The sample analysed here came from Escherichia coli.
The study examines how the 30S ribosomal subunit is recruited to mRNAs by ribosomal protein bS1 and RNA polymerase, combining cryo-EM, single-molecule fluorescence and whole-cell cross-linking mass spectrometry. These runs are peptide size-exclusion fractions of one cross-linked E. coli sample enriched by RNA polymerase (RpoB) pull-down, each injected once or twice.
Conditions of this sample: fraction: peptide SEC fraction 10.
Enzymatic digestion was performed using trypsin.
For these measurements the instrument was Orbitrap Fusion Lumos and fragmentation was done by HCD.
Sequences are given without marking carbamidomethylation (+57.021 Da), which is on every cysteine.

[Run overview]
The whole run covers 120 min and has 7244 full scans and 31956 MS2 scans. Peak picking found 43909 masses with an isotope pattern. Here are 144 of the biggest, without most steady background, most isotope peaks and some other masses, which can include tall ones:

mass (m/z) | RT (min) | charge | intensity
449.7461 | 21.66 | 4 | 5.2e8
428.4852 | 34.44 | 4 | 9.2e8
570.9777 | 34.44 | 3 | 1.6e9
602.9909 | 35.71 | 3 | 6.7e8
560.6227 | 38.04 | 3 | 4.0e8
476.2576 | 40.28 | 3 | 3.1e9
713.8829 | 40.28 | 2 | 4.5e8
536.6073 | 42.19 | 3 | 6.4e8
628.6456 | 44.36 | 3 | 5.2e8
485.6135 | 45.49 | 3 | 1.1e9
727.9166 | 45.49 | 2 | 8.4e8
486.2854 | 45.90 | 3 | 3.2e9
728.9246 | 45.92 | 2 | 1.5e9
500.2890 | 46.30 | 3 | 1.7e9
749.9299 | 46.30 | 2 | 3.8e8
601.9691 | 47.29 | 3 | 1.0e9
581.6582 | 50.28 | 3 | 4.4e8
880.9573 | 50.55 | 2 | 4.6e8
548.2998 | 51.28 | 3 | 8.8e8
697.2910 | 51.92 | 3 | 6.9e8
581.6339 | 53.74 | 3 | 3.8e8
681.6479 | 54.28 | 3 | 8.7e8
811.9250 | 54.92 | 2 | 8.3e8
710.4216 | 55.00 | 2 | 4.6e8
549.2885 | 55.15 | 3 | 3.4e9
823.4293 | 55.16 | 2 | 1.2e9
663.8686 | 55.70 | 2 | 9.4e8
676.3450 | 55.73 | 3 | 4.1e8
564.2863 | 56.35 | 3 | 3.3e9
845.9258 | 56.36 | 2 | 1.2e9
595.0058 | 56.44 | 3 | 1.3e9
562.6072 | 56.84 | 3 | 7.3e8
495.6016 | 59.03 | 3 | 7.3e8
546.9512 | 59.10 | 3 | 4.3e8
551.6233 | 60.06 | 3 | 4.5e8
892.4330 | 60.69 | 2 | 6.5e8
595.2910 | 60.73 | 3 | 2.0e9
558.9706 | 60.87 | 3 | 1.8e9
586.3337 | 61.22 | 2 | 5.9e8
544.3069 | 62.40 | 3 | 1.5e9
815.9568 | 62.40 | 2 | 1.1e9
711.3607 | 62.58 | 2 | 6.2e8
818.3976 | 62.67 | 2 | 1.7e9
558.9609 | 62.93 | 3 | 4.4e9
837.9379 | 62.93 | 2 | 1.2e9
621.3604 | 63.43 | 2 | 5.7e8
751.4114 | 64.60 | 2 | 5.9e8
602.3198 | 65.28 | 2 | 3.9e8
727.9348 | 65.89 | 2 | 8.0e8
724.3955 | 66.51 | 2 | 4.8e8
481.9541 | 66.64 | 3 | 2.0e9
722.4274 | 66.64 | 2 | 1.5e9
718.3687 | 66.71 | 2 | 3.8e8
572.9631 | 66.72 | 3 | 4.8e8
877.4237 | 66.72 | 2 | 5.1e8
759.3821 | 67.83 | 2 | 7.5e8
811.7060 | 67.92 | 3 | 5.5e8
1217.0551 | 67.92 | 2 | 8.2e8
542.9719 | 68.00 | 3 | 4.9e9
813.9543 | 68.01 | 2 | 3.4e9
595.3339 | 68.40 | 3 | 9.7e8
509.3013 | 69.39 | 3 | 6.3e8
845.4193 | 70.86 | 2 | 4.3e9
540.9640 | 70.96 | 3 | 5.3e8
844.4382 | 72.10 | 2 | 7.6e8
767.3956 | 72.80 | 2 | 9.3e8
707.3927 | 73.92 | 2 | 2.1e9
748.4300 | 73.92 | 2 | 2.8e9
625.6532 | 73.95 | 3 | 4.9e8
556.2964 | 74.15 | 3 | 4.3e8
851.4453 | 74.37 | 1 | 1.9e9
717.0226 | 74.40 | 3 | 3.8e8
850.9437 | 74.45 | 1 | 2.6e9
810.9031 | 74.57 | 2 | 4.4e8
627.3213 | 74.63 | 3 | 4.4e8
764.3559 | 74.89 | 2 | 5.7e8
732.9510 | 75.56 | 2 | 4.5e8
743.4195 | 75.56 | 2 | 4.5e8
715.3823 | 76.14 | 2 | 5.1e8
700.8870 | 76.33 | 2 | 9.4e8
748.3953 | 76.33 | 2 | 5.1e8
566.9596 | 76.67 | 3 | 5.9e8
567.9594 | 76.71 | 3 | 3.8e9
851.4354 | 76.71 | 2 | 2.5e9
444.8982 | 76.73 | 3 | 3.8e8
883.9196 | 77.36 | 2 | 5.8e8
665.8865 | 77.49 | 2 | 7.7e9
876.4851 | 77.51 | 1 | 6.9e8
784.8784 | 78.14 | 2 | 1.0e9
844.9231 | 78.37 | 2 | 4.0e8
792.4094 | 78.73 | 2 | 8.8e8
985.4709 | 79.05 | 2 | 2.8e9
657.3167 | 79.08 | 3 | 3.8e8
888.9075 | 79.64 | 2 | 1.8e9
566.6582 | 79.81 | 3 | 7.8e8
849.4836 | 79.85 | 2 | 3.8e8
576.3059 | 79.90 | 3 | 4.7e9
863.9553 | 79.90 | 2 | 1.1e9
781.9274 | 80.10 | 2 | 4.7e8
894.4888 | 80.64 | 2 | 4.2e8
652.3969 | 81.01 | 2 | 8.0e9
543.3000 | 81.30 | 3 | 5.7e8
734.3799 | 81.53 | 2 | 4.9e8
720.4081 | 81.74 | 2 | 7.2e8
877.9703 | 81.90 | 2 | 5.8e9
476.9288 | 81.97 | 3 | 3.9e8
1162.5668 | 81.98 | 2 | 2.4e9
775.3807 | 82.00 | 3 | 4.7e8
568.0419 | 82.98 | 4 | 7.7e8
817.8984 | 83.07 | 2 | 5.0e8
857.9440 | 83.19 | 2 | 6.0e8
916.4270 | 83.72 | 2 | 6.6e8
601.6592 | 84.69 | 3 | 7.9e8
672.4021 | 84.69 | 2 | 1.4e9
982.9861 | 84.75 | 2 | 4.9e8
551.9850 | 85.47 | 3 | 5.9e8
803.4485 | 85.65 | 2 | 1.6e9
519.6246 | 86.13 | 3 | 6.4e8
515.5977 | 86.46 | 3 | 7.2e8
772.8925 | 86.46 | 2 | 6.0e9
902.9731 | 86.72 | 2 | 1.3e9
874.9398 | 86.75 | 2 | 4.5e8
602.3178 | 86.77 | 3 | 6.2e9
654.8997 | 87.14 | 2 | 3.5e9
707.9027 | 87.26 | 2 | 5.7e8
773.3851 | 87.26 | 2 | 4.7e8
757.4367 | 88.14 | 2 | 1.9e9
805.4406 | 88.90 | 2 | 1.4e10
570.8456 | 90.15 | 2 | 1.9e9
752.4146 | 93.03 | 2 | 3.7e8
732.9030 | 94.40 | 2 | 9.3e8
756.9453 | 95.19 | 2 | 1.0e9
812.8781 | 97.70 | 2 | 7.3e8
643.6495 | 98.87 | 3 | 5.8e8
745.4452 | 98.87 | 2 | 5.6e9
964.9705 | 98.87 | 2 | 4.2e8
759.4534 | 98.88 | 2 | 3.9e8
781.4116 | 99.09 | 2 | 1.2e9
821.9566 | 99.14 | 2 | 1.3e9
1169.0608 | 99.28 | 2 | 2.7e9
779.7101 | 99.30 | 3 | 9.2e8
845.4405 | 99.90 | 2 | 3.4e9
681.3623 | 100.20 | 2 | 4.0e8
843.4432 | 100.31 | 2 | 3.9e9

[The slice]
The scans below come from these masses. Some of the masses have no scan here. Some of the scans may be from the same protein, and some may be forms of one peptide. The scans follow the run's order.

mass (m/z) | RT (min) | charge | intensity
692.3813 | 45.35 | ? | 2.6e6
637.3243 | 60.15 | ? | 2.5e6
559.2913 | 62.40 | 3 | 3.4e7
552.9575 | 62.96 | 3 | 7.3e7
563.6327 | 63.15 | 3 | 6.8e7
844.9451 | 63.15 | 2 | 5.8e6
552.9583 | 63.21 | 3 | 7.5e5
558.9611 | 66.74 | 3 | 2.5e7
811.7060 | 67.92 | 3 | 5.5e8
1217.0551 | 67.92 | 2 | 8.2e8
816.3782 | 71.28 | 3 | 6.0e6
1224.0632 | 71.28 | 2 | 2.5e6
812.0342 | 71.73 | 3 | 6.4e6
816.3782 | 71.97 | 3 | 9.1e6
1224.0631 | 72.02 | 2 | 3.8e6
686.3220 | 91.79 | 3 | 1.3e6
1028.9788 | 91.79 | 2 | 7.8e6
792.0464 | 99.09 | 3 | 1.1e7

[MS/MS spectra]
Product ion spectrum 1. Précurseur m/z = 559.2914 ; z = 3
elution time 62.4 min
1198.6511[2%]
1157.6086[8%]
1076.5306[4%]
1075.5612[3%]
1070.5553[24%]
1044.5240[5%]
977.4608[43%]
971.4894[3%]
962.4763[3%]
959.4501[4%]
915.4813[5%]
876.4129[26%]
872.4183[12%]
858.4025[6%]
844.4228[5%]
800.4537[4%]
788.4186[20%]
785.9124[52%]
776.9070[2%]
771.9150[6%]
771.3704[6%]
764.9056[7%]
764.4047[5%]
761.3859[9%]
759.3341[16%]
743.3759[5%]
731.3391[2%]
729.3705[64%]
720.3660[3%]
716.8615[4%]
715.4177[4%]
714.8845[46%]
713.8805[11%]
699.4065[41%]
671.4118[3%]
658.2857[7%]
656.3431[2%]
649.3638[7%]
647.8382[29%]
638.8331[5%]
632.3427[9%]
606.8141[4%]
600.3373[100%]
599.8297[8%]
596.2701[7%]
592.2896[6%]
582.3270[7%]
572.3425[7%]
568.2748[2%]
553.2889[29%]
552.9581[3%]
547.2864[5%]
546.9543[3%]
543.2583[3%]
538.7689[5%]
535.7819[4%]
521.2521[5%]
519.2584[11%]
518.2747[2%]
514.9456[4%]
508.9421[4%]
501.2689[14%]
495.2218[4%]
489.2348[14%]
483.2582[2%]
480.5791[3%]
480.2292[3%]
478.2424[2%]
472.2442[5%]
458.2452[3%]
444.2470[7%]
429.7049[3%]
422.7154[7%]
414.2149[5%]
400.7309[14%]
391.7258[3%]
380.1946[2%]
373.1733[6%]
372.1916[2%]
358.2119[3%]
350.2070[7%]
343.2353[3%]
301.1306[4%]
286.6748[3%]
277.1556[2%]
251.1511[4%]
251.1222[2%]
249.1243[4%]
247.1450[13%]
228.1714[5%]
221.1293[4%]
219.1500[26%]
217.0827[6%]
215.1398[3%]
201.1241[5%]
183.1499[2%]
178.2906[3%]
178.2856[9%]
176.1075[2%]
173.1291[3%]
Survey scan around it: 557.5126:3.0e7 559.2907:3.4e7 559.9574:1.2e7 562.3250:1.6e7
Fragment annotation: none made
Call: none found

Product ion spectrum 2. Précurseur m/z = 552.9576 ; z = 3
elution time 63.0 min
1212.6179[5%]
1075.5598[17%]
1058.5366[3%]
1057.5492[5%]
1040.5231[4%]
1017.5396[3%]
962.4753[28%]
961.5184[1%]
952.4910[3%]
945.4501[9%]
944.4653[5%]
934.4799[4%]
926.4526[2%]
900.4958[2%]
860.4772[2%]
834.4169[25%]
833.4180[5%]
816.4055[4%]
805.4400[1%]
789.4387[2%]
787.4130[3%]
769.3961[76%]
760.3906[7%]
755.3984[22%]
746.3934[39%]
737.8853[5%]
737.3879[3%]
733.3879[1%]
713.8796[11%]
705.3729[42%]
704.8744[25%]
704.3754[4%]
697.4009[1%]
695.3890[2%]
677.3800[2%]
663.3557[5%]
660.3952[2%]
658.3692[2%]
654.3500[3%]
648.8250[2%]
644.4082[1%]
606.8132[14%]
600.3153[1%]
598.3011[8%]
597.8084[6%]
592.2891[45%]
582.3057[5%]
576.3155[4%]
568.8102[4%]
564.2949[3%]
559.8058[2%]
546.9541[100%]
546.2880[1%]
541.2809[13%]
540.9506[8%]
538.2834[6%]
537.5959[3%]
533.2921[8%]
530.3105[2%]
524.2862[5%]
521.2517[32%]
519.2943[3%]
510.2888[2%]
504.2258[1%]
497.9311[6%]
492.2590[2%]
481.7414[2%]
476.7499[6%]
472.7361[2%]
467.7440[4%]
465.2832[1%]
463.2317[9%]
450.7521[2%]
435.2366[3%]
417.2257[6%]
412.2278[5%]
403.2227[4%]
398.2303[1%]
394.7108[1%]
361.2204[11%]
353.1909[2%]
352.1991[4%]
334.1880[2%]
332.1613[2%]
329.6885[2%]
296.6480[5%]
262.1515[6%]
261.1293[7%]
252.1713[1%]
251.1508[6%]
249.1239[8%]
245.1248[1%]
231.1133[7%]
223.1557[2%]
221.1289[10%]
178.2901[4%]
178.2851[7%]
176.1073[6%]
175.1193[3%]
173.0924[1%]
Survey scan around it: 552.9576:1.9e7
Fragment annotation: 175.1193: y1, 221.1289: a2, 223.1557: int. IH-CO, 231.1133: b2-H2O, 245.1248: y2-NH3, 249.1239: b2, 251.1508: int. IH, 261.1293: y4++, 262.1515: y2, 296.6480: y5++, 332.1613: b3, 334.1880: int. T[Dehydrated]IH, 353.1909: y6++, 361.2204: y3, 403.2227: b7-H2O++, 412.2278: b7++, 435.2366: int. TT[Dehydrated]IH, 467.7440: b8-H2O++, 472.7361: y8-H2O++, 476.7499: b8++, 481.7414: y8++, 504.2258: y4-NH3, 521.2517: y4, 524.2862: b9-H2O++, 533.2921: b9++, 538.2834: y9++, 546.9541: parent-H2O+++, 559.8058: b10-H2O++, 564.2949: b5-H2O, 568.8102: b10++, 582.3057: b5, 592.2891: y5, 597.8084: y10-H2O++, 598.3011: y10-NH3++, 606.8132: y10++, 648.8250: b11++, 654.3500: y11-H2O++, 663.3557: y11++, 677.3800: b6-H2O, 695.3890: b6, 704.8744: y12++, 705.3729: y6, 746.3934: y13-H2O++, 755.3984: y13++, 805.4400: b7-H2O, 816.4055: y7-H2O, 834.4169: y7, 934.4799: b8-H2O, 944.4653: y8-H2O, 945.4501: y8-NH3, 952.4910: b8, 962.4753: y8, 1057.5492: y9-H2O, 1058.5366: y9-NH3, 1075.5598: y9, 1212.6179: y10
Call: FTT[Dehydrated]IHIQELACVSR, 85%
Protein: DNA-directed RNA polymerase subunit beta (rpoB, P0A8V4)

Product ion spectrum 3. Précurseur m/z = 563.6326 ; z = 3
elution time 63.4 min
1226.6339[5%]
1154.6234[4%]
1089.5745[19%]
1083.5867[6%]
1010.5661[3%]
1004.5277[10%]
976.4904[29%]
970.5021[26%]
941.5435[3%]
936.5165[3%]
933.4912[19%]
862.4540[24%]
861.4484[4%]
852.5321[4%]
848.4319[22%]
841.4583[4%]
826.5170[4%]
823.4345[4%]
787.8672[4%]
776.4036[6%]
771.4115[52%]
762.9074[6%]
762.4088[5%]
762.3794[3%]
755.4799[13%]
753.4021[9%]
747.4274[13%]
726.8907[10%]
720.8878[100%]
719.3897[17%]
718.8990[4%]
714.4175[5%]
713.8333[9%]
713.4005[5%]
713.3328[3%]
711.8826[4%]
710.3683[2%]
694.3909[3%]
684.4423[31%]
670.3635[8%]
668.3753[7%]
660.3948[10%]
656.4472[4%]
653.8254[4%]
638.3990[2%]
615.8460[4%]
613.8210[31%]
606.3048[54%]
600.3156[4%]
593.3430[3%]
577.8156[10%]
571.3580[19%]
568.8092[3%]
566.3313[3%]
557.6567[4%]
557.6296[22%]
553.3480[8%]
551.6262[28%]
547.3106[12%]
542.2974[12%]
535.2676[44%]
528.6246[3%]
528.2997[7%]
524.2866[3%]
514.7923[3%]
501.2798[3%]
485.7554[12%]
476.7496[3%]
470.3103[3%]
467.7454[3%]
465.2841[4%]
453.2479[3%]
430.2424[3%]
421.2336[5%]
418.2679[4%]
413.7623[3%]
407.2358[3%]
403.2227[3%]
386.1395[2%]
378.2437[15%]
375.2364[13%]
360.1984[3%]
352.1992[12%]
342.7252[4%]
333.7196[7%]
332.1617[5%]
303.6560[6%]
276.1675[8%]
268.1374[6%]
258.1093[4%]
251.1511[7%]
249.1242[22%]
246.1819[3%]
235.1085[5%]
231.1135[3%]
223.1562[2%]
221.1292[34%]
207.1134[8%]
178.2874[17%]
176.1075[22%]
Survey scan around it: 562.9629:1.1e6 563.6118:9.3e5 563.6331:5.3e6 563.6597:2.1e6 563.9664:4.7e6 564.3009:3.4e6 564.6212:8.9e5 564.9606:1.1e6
Against scan 2, the neutral mass is about 32.03 Da heavier. The peaks in common include scan 2's b2. Shifted by that mass, divided by the ion's charge: scan 2's y12++ to 720.8878, y13++ to 771.4115.
Fragment annotation: 221.1292: a2, 223.1562: int. IH-CO, 231.1135: b2-H2O, 249.1242: b2, 251.1511: int. IH, 258.1093: int. QE, 268.1374: y4++, 276.1675: y2, 303.6560: y5++, 332.1617: b3-H2O, 352.1992: int. TIH, 360.1984: y6++, 375.2364: y3, 421.2336: b7++, 453.2479: int. TTIH, 465.2841: int. TIHI, 476.7496: b8-H2O++, 485.7554: b8++, 535.2676: y4, 542.2974: b9++, 557.6296: parent-H2O+++, 568.8092: b10-H2O++, 577.8156: b10++, 600.3156: b5, 606.3048: y5, 613.8210: y10++, 670.3635: y11++, 711.8826: y12-H2O++, 713.4005: b6, 719.3897: y6, 720.8878: y12++, 762.4088: y13-H2O++, 762.9074: y13-H2O++ isotope, 771.4115: y13++, 841.4583: b7, 848.4319: y7, 970.5021: b8, 976.4904: y8, 1083.5867: b9, 1089.5745: y9, 1154.6234: b10, 1226.6339: y10
Call: FTTIHIQELACVSR[Methyl], 85%
Protein: DNA-directed RNA polymerase subunit beta (rpoB, P0A8V4)

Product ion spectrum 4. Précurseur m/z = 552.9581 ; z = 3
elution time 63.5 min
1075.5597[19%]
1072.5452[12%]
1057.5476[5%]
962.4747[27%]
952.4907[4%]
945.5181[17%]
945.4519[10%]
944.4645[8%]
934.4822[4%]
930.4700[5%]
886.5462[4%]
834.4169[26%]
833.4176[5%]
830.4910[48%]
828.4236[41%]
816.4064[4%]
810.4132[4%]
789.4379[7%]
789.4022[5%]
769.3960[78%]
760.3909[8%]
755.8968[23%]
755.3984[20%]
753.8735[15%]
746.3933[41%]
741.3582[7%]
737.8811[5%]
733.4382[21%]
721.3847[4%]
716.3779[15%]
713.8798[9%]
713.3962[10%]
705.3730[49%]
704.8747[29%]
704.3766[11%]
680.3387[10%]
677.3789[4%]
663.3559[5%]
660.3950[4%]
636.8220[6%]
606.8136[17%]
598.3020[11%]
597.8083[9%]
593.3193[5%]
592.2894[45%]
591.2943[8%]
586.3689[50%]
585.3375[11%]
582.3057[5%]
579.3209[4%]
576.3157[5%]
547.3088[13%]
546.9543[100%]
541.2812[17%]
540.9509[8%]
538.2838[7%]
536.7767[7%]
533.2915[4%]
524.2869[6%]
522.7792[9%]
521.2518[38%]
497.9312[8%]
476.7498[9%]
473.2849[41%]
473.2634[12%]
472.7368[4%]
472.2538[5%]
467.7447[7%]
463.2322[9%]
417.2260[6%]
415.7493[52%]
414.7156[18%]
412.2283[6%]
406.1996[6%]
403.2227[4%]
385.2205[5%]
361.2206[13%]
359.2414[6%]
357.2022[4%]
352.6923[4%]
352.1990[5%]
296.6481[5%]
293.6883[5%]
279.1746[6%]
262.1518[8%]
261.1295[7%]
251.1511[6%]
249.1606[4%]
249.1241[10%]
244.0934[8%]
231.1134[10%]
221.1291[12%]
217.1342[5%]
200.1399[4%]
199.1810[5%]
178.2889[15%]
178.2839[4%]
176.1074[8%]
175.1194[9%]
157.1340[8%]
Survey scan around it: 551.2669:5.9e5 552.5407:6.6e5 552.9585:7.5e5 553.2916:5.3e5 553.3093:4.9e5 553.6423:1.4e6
The same precursor as scan 2. The peaks in common include that scan's y7, y8, y9, y9++, y10++, y11++, y12++ and y13++.
Fragment annotation: 175.1194: y1, 221.1291: a2, 231.1134: b2-H2O, 249.1241: b2, 251.1511: int. IH, 261.1295: y4++, 262.1518: y2, 296.6481: y5++, 361.2206: y3, 403.2227: b7-H2O++, 412.2283: b7++, 467.7447: b8-H2O++, 472.7368: y8-H2O++, 476.7498: b8++, 521.2518: y4, 524.2869: b9-H2O++, 533.2915: b9++, 538.2838: y9++, 546.9543: parent-H2O+++, 582.3057: b5, 592.2894: y5, 597.8083: y10-H2O++, 598.3020: y10-NH3++, 606.8136: y10++, 663.3559: y11++, 677.3789: b6-H2O, 704.8747: y12++, 705.3730: y6, 746.3933: y13-H2O++, 755.3984: y13++, 755.8968: y13++ isotope, 816.4064: y7-H2O, 834.4169: y7, 934.4822: b8-H2O, 944.4645: y8-H2O, 945.4519: y8-NH3, 952.4907: b8, 962.4747: y8, 1057.5476: y9-H2O, 1075.5597: y9
Call: FTT[Dehydrated]IHIQELACVSR, 85%; FT[Dehydrated]TIHIQELACVSR, 5%
The site of the modification is ambiguous.
Protein: DNA-directed RNA polymerase subunit beta (rpoB, P0A8V4)

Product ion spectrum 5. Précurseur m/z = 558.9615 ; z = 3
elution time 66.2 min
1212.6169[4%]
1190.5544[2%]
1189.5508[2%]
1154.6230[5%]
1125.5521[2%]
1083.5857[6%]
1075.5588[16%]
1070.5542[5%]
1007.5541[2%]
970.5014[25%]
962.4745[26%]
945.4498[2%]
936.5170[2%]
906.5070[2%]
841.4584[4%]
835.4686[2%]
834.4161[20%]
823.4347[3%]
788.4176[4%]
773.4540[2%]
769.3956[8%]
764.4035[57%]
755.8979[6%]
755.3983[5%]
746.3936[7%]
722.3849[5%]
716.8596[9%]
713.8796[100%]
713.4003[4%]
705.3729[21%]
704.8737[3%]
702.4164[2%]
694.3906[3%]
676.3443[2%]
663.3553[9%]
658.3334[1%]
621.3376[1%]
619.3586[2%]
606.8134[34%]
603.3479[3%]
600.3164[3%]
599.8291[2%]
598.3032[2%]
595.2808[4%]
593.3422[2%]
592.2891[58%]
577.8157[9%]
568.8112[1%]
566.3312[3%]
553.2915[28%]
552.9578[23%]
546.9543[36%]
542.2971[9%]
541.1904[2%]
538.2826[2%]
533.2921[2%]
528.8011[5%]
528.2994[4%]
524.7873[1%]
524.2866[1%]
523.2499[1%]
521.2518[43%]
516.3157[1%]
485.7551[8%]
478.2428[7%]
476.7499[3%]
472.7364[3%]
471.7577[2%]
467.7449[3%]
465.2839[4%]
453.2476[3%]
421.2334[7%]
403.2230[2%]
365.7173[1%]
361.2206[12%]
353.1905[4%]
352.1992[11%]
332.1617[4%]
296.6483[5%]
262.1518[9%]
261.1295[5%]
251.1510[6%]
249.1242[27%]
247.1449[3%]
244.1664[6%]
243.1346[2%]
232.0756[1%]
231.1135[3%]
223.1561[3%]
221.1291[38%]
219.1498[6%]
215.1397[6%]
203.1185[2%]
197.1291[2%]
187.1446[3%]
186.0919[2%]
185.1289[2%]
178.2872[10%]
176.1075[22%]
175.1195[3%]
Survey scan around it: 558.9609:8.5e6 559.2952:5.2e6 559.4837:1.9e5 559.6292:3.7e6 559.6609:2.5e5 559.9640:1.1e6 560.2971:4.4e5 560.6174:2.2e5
Compared with scan 3, this peptide measures about 14.01 Da lighter. Shared peaks include scan 3's b7, b7++, b8, b8++, b9, b9++, b10 and b10++. Shifted by that mass, divided by the ion's charge: scan 3's y2 to 262.1518, y3 to 361.2206, y4 to 521.2518, y4++ to 261.1295, y5 to 592.2891.
Fragment annotation: 175.1195: y1, 185.1289: int. LA, 187.1446: int. TI-CO, 197.1291: int. TI-H2O, 215.1397: int. TI, 221.1291: a2, 223.1561: int. IH-CO, 231.1135: b2-H2O, 232.0756: int. AC, 243.1346: int. EL, 249.1242: b2, 251.1510: int. IH, 261.1295: y4++, 262.1518: y2, 296.6483: y5++, 332.1617: b3-H2O, 352.1992: int. TIH, 353.1905: y6++, 361.2206: y3, 421.2334: b7++, 453.2476: int. TTIH, 465.2839: int. TIHI, 472.7364: y8-H2O++, 476.7499: b8-H2O++, 485.7551: b8++, 521.2518: y4, 533.2921: b9-H2O++, 538.2826: y9++, 542.2971: b9++, 552.9578: parent-H2O+++, 553.2915: parent-H2O+++ isotope, 568.8112: b10-H2O++, 577.8157: b10++, 592.2891: y5, 598.3032: y10-NH3++, 600.3164: b5, 606.8134: y10++, 663.3553: y11++, 704.8737: y12-H2O++, 705.3729: y6, 713.4003: b6, 713.8796: y12++, 755.3983: y13-H2O++, 755.8979: y13-H2O++ isotope, 764.4035: y13++, 834.4161: y7, 841.4584: b7, 945.4498: y8-NH3, 962.4745: y8, 970.5014: b8, 1075.5588: y9, 1083.5857: b9, 1154.6230: b10, 1212.6169: y10
Call: FTTIHIQELACVSR, 99%
Protein: DNA-directed RNA polymerase subunit beta (rpoB, P0A8V4)

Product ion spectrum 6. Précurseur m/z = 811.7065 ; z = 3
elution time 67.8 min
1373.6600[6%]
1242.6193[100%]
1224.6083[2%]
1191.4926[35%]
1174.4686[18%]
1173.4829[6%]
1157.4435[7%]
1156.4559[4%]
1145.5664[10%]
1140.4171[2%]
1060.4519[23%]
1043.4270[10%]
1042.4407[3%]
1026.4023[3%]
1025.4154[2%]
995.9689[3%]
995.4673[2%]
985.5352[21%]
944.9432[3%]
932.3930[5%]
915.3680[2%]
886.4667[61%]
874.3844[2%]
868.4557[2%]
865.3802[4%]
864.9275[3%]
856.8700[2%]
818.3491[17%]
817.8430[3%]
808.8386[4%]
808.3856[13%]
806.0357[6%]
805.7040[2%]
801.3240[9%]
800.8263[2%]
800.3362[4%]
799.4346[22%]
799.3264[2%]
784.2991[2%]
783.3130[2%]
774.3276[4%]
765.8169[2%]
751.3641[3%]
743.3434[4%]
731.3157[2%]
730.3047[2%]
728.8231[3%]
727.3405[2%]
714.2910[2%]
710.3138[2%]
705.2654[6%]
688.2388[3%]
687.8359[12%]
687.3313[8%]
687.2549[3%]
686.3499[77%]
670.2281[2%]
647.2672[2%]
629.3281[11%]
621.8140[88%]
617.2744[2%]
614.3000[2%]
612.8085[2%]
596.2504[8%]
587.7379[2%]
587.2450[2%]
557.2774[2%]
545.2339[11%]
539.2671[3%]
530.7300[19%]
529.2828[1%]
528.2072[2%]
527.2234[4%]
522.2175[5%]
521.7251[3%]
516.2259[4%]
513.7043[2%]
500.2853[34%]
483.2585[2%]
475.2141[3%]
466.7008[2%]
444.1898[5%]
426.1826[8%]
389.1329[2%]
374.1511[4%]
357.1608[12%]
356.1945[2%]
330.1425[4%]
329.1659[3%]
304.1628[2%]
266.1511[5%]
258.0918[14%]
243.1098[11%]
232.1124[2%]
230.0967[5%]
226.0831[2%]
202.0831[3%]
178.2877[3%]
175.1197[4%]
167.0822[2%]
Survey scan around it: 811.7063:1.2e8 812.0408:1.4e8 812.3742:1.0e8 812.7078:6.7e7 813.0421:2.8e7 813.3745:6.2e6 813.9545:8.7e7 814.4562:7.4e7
Fragment annotation: 175.1197: y1, 202.0831: b2, 230.0967: int. PC-CO, 243.1098: int. NQ, 258.0918: int. PC, 304.1628: y2, 330.1425: b3, 356.1945: int. INQ, 357.1608: int. QMP, 374.1511: int. NQM, 389.1329: int. MPC, 444.1898: b4, 483.2585: y4-NH3, 500.2853: y4, 516.2259: int. CINQ, 527.2234: b5-H2O, 528.2072: b5-NH3, 545.2339: b5, 557.2774: int. PCVSL, 612.8085: y11-H2O++, 614.3000: int. PCVSLG, 621.8140: y11++, 629.3281: y5, 686.3499: y6, 687.2549: b6-H2O, 687.3313: y12++, 687.8359: y12++ isotope, 688.2388: b6-NH3, 705.2654: b6, 751.3641: y13++, 799.4346: y7, 800.3362: b7-H2O, 801.3240: b7-NH3, 805.7040: parent-H2O+++, 806.0357: parent-NH3+++, 808.3856: y14++, 818.3491: b7, 864.9275: y15++, 868.4557: y8-H2O, 886.4667: y8, 915.3680: b8-NH3, 932.3930: b8, 944.9432: y16++, 985.5352: y9, 995.4673: y17++, 995.9689: y17++ isotope, 1042.4407: b9-H2O, 1043.4270: b9-NH3, 1060.4519: b9, 1145.5664: y10, 1173.4829: b10-H2O, 1174.4686: b10-NH3, 1191.4926: b10, 1224.6083: y11-H2O, 1242.6193: y11, 1373.6600: y12
Call: SNQNTCINQMPCVSLGEPVER, 99%
Protein: DNA-directed RNA polymerase subunit beta (rpoB, P0A8V4)

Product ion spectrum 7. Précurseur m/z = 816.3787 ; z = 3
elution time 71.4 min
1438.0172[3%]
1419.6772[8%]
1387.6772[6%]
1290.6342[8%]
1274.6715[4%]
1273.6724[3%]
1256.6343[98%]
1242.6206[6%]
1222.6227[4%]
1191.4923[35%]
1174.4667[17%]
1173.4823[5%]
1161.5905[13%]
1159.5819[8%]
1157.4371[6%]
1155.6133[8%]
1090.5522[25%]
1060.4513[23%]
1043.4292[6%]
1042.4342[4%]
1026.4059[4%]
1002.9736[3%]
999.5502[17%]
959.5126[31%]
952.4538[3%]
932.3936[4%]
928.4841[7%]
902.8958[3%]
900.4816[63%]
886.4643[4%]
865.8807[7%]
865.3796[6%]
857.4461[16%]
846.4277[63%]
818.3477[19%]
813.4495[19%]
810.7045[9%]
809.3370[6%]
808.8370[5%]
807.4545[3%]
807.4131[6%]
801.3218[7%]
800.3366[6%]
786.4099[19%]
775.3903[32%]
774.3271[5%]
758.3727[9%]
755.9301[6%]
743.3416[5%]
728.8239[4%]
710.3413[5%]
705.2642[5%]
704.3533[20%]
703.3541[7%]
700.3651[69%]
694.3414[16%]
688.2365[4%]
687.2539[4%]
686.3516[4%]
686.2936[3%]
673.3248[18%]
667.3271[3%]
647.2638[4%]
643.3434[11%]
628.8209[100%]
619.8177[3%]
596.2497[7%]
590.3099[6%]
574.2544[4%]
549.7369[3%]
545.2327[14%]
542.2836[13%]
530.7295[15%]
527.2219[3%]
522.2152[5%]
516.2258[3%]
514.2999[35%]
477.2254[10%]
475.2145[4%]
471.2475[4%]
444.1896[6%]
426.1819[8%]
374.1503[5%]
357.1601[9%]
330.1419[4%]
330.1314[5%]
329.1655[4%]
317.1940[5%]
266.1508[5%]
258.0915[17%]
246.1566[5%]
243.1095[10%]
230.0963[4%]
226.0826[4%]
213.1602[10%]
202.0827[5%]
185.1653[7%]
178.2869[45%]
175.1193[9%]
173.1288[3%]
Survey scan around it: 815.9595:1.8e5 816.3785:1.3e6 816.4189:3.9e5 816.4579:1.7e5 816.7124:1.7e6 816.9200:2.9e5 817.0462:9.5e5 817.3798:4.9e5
Compared with scan 6, this peptide measures about 14.02 Da heavier. Shared peaks include that scan's b4, b5, b6, b7, b8, b9, b10 and y1. Moved by the same mass: scan 6's y4 to 514.2999, y5 to 643.3434, y6 to 700.3651, y7 to 813.4495, y8 to 900.4816.
Fragment annotation: 175.1193: y1, 202.0827: b2, 230.0963: int. PC-CO, 243.1095: int. NQ, 258.0915: int. PC, 330.1419: b3, 357.1601: int. QMP, 374.1503: int. NQM, 444.1896: b4, 514.2999: y4, 516.2258: int. CINQ, 527.2219: b5-H2O, 545.2327: b5, 619.8177: y11-H2O++, 628.8209: y11++, 643.3434: y5, 687.2539: b6-H2O, 688.2365: b6-NH3, 694.3414: y12++, 700.3651: y6, 705.2642: b6, 758.3727: y13++, 800.3366: b7-H2O, 801.3218: b7-NH3, 810.7045: parent-NH3+++, 813.4495: y7, 818.3477: b7, 900.4816: y8, 932.3936: b8, 999.5502: y9, 1042.4342: b9-H2O, 1043.4292: b9-NH3, 1060.4513: b9, 1159.5819: y10, 1173.4823: b10-H2O, 1174.4667: b10-NH3, 1191.4923: b10, 1256.6343: y11, 1387.6772: y12
Call: SNQNTCINQMPCVSLGEPVE[Methyl]R, 85%
Protein: DNA-directed RNA polymerase subunit beta (rpoB, P0A8V4)

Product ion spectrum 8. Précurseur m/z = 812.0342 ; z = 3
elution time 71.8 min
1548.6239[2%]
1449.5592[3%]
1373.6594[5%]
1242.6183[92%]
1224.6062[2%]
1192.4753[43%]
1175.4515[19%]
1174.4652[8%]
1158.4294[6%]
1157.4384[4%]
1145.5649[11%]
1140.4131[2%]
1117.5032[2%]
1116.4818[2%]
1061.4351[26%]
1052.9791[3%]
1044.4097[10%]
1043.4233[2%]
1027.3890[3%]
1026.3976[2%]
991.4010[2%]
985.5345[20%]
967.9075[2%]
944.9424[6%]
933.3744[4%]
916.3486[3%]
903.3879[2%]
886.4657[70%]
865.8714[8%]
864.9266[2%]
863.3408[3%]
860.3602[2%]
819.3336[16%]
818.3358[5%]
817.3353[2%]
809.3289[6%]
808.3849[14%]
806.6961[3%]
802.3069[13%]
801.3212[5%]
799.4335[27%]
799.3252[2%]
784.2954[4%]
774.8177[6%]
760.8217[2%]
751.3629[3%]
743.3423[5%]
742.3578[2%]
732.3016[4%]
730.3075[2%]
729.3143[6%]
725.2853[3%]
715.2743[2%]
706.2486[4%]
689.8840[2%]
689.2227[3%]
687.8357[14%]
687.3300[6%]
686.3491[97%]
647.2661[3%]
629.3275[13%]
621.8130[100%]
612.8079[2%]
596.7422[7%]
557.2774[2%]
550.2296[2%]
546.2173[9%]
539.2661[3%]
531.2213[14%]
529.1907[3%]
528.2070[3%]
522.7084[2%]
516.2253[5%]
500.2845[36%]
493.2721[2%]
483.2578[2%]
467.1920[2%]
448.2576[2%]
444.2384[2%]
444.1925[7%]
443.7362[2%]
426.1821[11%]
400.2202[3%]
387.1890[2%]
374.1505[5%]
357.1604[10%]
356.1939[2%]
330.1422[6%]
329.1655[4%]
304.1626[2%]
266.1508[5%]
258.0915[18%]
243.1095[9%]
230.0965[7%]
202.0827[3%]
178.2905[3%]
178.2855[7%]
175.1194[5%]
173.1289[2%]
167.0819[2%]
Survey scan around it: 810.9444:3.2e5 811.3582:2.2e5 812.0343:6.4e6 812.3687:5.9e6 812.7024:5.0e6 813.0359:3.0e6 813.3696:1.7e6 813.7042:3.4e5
Against scan 6, this peptide measures about 0.98 Da heavier. Recurring here: that scan's y11, y11++, y12, y12++, y13++, y14++, y15++ and y16++. Moved by the same mass: that scan's b5 to 546.2173, b6 to 706.2486, b7 to 819.3336, b8 to 933.3744, b9 to 1061.4351.
Fragment annotation: 175.1194: y1, 202.0827: b2, 230.0965: int. PC-CO, 243.1095: int. NQ, 258.0915: int. PC, 304.1626: y2, 330.1422: b3, 356.1939: int. INQ, 357.1604: int. QMP, 374.1505: int. NQM, 387.1890: int. SLGE, 400.2202: y7++, 443.7362: y8++, 444.1925: int. PCVS, 444.2384: y8++ isotope, 483.2578: y4-NH3, 493.2721: y9++, 500.2845: y4, 516.2253: int. CINQ, 528.2070: b5-H2O, 529.1907: b5-NH3, 546.2173: b5, 557.2774: int. PCVSL, 612.8079: y11-H2O++, 621.8130: y11++, 629.3275: y5, 686.3491: y6, 687.3300: y12++, 689.2227: b6-NH3, 706.2486: b6, 742.3578: y13-H2O++, 751.3629: y13++, 799.4335: y7, 801.3212: b7-H2O, 802.3069: b7-NH3, 808.3849: y14++, 819.3336: b7, 864.9266: y15++, 886.4657: y8, 916.3486: b8-NH3, 933.3744: b8, 944.9424: y16++, 985.5345: y9, 1043.4233: b9-H2O, 1044.4097: b9-NH3, 1052.9791: y18++, 1061.4351: b9, 1145.5649: y10, 1174.4652: b10-H2O, 1175.4515: b10-NH3, 1192.4753: b10, 1224.6062: y11-H2O, 1242.6183: y11, 1373.6594: y12, 1449.5592: b12, 1548.6239: b13
Call: SNQN[Deamidated]TCINQMPCVSLGEPVER, 70%
Protein: DNA-directed RNA polymerase subunit beta (rpoB, P0A8V4), if the peptide is right

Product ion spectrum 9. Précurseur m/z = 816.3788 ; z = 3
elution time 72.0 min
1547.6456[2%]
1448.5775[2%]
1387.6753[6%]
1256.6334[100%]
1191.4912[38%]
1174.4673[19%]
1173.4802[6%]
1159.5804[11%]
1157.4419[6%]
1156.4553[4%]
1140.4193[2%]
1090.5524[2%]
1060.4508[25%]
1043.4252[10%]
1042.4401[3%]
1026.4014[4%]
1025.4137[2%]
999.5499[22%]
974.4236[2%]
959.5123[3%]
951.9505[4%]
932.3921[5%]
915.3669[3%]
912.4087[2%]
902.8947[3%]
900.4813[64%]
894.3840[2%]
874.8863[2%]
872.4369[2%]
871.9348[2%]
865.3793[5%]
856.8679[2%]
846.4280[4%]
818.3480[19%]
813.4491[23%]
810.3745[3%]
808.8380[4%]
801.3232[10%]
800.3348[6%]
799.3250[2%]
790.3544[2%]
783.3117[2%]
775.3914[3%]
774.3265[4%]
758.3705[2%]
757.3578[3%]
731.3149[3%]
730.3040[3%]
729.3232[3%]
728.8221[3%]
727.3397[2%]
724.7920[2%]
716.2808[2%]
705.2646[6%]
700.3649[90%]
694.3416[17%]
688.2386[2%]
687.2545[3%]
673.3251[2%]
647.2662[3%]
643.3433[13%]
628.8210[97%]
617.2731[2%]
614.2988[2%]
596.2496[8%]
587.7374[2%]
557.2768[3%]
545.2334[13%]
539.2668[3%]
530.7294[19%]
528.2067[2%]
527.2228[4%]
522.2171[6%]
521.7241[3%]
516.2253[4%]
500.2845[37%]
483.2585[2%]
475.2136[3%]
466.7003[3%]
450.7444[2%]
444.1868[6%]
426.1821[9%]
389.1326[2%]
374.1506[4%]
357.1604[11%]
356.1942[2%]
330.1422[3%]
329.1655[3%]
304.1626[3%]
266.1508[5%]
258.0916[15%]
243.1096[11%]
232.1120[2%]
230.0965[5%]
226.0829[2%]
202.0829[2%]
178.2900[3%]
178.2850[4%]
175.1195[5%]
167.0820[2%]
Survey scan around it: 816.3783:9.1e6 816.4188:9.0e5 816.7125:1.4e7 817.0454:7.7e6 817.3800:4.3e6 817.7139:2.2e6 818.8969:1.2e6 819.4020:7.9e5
The same precursor as scan 7. A modification may sit on another residue here, which would move the fragments between the two sites. The peaks in common include scan 7's y8, y9, y10, y11, y11++, y12, y12++ and y13++.
Fragment annotation: 175.1195: y1, 202.0829: b2, 230.0965: int. PC-CO, 243.1096: int. NQ, 258.0916: int. PC, 304.1626: y2, 330.1422: b3, 356.1942: int. INQ, 357.1604: int. QMP, 374.1506: int. NQM, 389.1326: int. MPC, 444.1868: b4, 450.7444: y8++, 483.2585: y4-NH3, 500.2845: y4, 516.2253: int. CINQ, 527.2228: b5-H2O, 528.2067: b5-NH3, 545.2334: b5, 557.2768: int. PCVSL, 614.2988: int. PCVSLG, 628.8210: y11++, 643.3433: y5, 687.2545: b6-H2O, 688.2386: b6-NH3, 694.3416: y12++, 700.3649: y6, 705.2646: b6, 758.3705: y13++, 790.3544: a7, 800.3348: b7-H2O, 801.3232: b7-NH3, 810.3745: parent-H2O+++, 813.4491: y7, 818.3480: b7, 871.9348: y15++, 872.4369: y15++ isotope, 900.4813: y8, 915.3669: b8-NH3, 932.3921: b8, 951.9505: y16++, 999.5499: y9, 1042.4401: b9-H2O, 1043.4252: b9-NH3, 1060.4508: b9, 1159.5804: y10, 1173.4802: b10-H2O, 1174.4673: b10-NH3, 1191.4912: b10, 1256.6334: y11, 1387.6753: y12, 1448.5775: b12, 1547.6456: b13
Call: SNQNTCINQMPCVSLGE[Methyl]PVER, 90%
Protein: DNA-directed RNA polymerase subunit beta (rpoB, P0A8V4)

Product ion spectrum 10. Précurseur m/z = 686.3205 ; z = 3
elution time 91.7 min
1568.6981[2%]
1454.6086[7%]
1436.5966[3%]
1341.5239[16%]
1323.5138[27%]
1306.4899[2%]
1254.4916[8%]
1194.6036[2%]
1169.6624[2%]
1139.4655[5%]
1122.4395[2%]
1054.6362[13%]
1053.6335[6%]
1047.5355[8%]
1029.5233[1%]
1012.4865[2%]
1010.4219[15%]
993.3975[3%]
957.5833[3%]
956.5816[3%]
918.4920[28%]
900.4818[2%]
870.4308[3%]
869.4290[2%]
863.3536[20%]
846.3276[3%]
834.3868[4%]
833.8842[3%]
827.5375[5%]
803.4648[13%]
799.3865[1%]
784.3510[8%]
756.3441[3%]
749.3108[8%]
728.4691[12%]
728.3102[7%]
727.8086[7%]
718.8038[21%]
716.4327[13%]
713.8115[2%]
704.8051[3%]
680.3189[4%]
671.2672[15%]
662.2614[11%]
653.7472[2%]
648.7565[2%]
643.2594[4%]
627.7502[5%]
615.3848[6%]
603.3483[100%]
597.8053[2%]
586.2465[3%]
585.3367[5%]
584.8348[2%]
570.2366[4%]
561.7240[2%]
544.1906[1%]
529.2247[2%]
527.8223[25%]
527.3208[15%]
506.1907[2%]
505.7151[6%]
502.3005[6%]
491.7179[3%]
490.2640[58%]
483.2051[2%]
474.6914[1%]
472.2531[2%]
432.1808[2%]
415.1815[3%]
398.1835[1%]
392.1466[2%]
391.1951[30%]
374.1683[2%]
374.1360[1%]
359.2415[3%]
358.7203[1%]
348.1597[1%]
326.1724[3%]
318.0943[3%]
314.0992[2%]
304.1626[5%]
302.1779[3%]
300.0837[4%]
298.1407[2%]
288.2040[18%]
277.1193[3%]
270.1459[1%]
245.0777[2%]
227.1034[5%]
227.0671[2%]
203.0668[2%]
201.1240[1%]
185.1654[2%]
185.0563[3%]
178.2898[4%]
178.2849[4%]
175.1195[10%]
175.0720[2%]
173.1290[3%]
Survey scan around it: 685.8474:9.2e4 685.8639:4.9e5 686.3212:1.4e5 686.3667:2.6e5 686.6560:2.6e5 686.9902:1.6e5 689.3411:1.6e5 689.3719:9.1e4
Fragment annotation: 173.1290: int. SI-CO, 175.0720: int. DS-CO, 175.1195: y1, 185.0563: int. DS-H2O, 201.1240: int. SI, 203.0668: int. DS, 227.0671: int. ED-H2O, 245.0777: int. ED, 277.1193: int. FE, 302.1779: y5++, 304.1626: y2, 358.7203: y6++, 374.1360: int. FED-H2O, 374.1683: y3-NH3, 391.1951: y3, 392.1466: int. FED, 398.1835: int. PWN, 415.1815: b3, 472.2531: y4-H2O, 490.2640: y4, 506.1907: int. NFED, 529.2247: b4, 585.3367: y5-H2O, 586.2465: b5, 597.8053: y10++, 603.3483: y5, 680.3189: parent-H2O+++, 716.4327: y6, 749.3108: b6, 803.4648: y7, 846.3276: b7-NH3, 863.3536: b7, 900.4818: y8-H2O, 918.4920: y8, 993.3975: b8-NH3, 1010.4219: b8, 1029.5233: y9-H2O, 1047.5355: y9, 1122.4395: b9-NH3, 1139.4655: b9, 1194.6036: y10, 1254.4916: b10, 1323.5138: b11-H2O, 1341.5239: b11, 1436.5966: b12-H2O, 1454.6086: b12
Call: MPWNGYNFEDSILVSER, 90%; PMWNGYNFEDSILVSER, 10%
These differ by one swap of neighbours.
Protein: DNA-directed RNA polymerase subunit beta (rpoB, P0A8V4)

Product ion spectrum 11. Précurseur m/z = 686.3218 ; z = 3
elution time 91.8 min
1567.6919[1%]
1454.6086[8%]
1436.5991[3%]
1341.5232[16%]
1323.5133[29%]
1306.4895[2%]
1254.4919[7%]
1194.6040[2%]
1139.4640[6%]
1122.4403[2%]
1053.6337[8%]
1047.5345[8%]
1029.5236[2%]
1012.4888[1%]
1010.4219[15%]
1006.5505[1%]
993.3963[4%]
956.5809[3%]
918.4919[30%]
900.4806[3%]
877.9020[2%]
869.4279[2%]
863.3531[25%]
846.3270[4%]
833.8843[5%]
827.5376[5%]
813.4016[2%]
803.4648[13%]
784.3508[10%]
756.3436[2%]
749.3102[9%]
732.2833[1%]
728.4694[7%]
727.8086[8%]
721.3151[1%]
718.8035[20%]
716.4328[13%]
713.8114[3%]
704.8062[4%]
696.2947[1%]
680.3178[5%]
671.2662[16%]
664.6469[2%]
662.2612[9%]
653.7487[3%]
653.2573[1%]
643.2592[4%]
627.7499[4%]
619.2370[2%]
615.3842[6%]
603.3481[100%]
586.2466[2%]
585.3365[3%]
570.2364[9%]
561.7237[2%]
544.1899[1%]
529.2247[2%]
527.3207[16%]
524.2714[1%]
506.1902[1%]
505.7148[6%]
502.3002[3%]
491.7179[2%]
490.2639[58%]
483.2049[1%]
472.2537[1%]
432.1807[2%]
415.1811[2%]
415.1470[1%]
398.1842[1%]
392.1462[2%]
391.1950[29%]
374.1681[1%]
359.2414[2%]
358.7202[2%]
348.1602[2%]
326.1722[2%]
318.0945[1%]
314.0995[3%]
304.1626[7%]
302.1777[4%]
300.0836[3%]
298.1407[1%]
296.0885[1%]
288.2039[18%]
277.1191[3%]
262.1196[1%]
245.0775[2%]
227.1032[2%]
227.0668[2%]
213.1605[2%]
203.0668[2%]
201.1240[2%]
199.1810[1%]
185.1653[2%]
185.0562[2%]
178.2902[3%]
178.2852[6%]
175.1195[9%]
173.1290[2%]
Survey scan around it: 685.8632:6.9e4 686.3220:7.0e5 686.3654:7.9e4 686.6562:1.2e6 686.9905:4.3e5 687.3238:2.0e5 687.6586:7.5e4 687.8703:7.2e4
The same precursor as scan 10 and at about the same time. Recurring here: scan 10's y5, y5++, y6, y6++, y7, y8, y9 and y10.
Fragment annotation: 173.1290: int. SI-CO, 175.1195: y1, 185.0562: int. DS-H2O, 185.1653: int. LV-CO, 201.1240: int. SI, 203.0668: int. DS, 213.1605: int. LV, 227.0668: int. ED-H2O, 245.0775: int. ED, 262.1196: int. NF, 277.1191: int. FE, 302.1777: y5++, 304.1626: y2, 358.7202: y6++, 374.1681: y3-NH3, 391.1950: y3, 392.1462: int. FED, 398.1842: int. PWN, 415.1811: b3, 472.2537: y4-H2O, 490.2639: y4, 506.1902: int. NFED, 524.2714: y9++, 529.2247: b4, 585.3365: y5-H2O, 586.2466: b5, 603.3481: y5, 680.3178: parent-H2O+++, 716.4328: y6, 721.3151: a6, 732.2833: b6-NH3, 749.3102: b6, 803.4648: y7, 846.3270: b7-NH3, 863.3531: b7, 900.4806: y8-H2O, 918.4919: y8, 993.3963: b8-NH3, 1010.4219: b8, 1029.5236: y9-H2O, 1047.5345: y9, 1122.4403: b9-NH3, 1139.4640: b9, 1194.6040: y10, 1254.4919: b10, 1323.5133: b11-H2O, 1341.5232: b11, 1436.5991: b12-H2O, 1454.6086: b12, 1567.6919: b13
Call: MPWNGYNFEDSILVSER, 85%; PMWNGYNFEDSILVSER, 10%
These differ by one swap of neighbours.
Protein: DNA-directed RNA polymerase subunit beta (rpoB, P0A8V4)

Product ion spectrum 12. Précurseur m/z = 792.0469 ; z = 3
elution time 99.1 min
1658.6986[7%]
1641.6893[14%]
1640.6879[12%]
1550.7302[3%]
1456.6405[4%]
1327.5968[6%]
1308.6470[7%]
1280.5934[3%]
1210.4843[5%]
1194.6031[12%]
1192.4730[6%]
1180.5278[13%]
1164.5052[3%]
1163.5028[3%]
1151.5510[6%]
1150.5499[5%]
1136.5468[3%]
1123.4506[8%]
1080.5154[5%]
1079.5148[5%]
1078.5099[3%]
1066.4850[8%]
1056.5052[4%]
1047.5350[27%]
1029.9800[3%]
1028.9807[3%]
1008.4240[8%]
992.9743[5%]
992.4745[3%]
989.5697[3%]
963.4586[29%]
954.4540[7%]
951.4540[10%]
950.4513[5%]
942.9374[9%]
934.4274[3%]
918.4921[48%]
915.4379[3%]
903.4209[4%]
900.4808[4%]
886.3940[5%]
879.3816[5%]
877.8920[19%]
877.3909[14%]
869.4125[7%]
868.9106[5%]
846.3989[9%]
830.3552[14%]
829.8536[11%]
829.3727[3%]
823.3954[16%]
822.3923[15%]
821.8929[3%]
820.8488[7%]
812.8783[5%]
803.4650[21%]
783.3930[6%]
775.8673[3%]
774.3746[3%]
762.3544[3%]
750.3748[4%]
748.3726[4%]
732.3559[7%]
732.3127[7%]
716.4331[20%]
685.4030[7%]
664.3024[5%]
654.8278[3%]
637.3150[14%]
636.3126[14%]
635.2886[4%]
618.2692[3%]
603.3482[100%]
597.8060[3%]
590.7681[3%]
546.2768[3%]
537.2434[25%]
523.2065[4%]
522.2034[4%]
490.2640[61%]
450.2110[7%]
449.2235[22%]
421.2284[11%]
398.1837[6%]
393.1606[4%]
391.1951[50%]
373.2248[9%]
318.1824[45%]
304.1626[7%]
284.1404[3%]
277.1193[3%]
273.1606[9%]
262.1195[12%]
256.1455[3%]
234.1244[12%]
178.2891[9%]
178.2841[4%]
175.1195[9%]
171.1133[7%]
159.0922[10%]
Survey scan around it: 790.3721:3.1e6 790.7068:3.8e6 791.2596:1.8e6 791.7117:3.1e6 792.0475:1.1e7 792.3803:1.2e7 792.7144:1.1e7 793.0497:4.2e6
Relative to scan 11, the neutral mass is about 317.18 Da heavier. Recurring here: that scan's y3, y4, y5, y6, y7, y8, y9 and y10. Moved by the same mass: scan 11's b3 to 732.3559 (b6 here), b4 to 846.3989 (b7 here), b5 to 903.4209 (b8 here), b6 to 1066.4850 (b9 here), b7 to 1180.5278 (b10 here).
Fragment annotation: 159.0922: immonium W, 171.1133: b2, 175.1195: y1, 234.1244: int. NF-CO, 256.1455: int. PW-CO, 262.1195: int. NF, 277.1193: int. FE, 284.1404: int. PW, 304.1626: y2, 318.1824: b3, 391.1951: y3, 398.1837: int. PWN, 421.2284: a4, 449.2235: b4, 490.2640: y4, 546.2768: b5, 597.8060: y10++, 603.3482: y5, 618.2692: int. PWNGY, 654.8278: y11++, 716.4331: y6, 732.3127: int. PWNGYN, 732.3559: b6, 803.4650: y7, 821.8929: y14++, 829.3727: b7-NH3, 846.3989: b7, 886.3940: b8-NH3, 900.4808: y8-H2O, 903.4209: b8, 918.4921: y8, 954.4540: y16-H2O++, 963.4586: y16++, 1028.9807: y17++, 1047.5350: y9, 1066.4850: b9, 1163.5028: b10-NH3, 1164.5052: b10-NH3 isotope, 1180.5278: b10, 1194.6031: y10, 1308.6470: y11, 1327.5968: b11, 1456.6405: b12, 1640.6879: b14-H2O, 1641.6893: b14-H2O isotope, 1658.6986: b14
Call: VAFMPWNGYNFEDSILVSER, 99%
Protein: DNA-directed RNA polymerase subunit beta (rpoB, P0A8V4)

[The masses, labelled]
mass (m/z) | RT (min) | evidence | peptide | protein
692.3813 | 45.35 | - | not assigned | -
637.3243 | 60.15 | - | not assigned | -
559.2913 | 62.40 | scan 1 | not assigned | -
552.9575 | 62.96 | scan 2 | FTT[Dehydrated]IHIQELACVSR | rpoB
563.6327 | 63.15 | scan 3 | FTTIHIQELACVSR[Methyl] | rpoB
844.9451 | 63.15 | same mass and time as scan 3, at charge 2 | FTTIHIQELACVSR[Methyl] | rpoB
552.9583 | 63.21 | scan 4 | FTT[Dehydrated]IHIQELACVSR (site uncertain) | rpoB
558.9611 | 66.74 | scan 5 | FTTIHIQELACVSR | rpoB
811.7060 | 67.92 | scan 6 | SNQNTCINQMPCVSLGEPVER | rpoB
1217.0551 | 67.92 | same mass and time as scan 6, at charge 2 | SNQNTCINQMPCVSLGEPVER | rpoB
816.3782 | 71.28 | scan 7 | SNQNTCINQMPCVSLGEPVE[Methyl]R | rpoB
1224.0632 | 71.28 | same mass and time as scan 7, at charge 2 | SNQNTCINQMPCVSLGEPVE[Methyl]R | rpoB
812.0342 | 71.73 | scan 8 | SNQN[Deamidated]TCINQMPCVSLGEPVER (uncertain) | rpoB, if the peptide is right
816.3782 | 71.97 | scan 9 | SNQNTCINQMPCVSLGE[Methyl]PVER | rpoB
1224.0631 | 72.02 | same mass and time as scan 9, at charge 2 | SNQNTCINQMPCVSLGE[Methyl]PVER | rpoB
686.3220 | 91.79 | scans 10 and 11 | MPWNGYNFEDSILVSER | rpoB
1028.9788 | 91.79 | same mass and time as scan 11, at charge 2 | MPWNGYNFEDSILVSER | rpoB
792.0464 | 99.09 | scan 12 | VAFMPWNGYNFEDSILVSER | rpoB

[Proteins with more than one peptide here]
- Scans 2, 3, 4, 5, 6, 7, 9, 10, 11 and 12: 4 peptides of DNA-directed RNA polymerase subunit beta (rpoB, P0A8V4). These scans cover residues 759-779, 802-821 and 828-841 of its 1342 residues. Scan 8 may belong here too.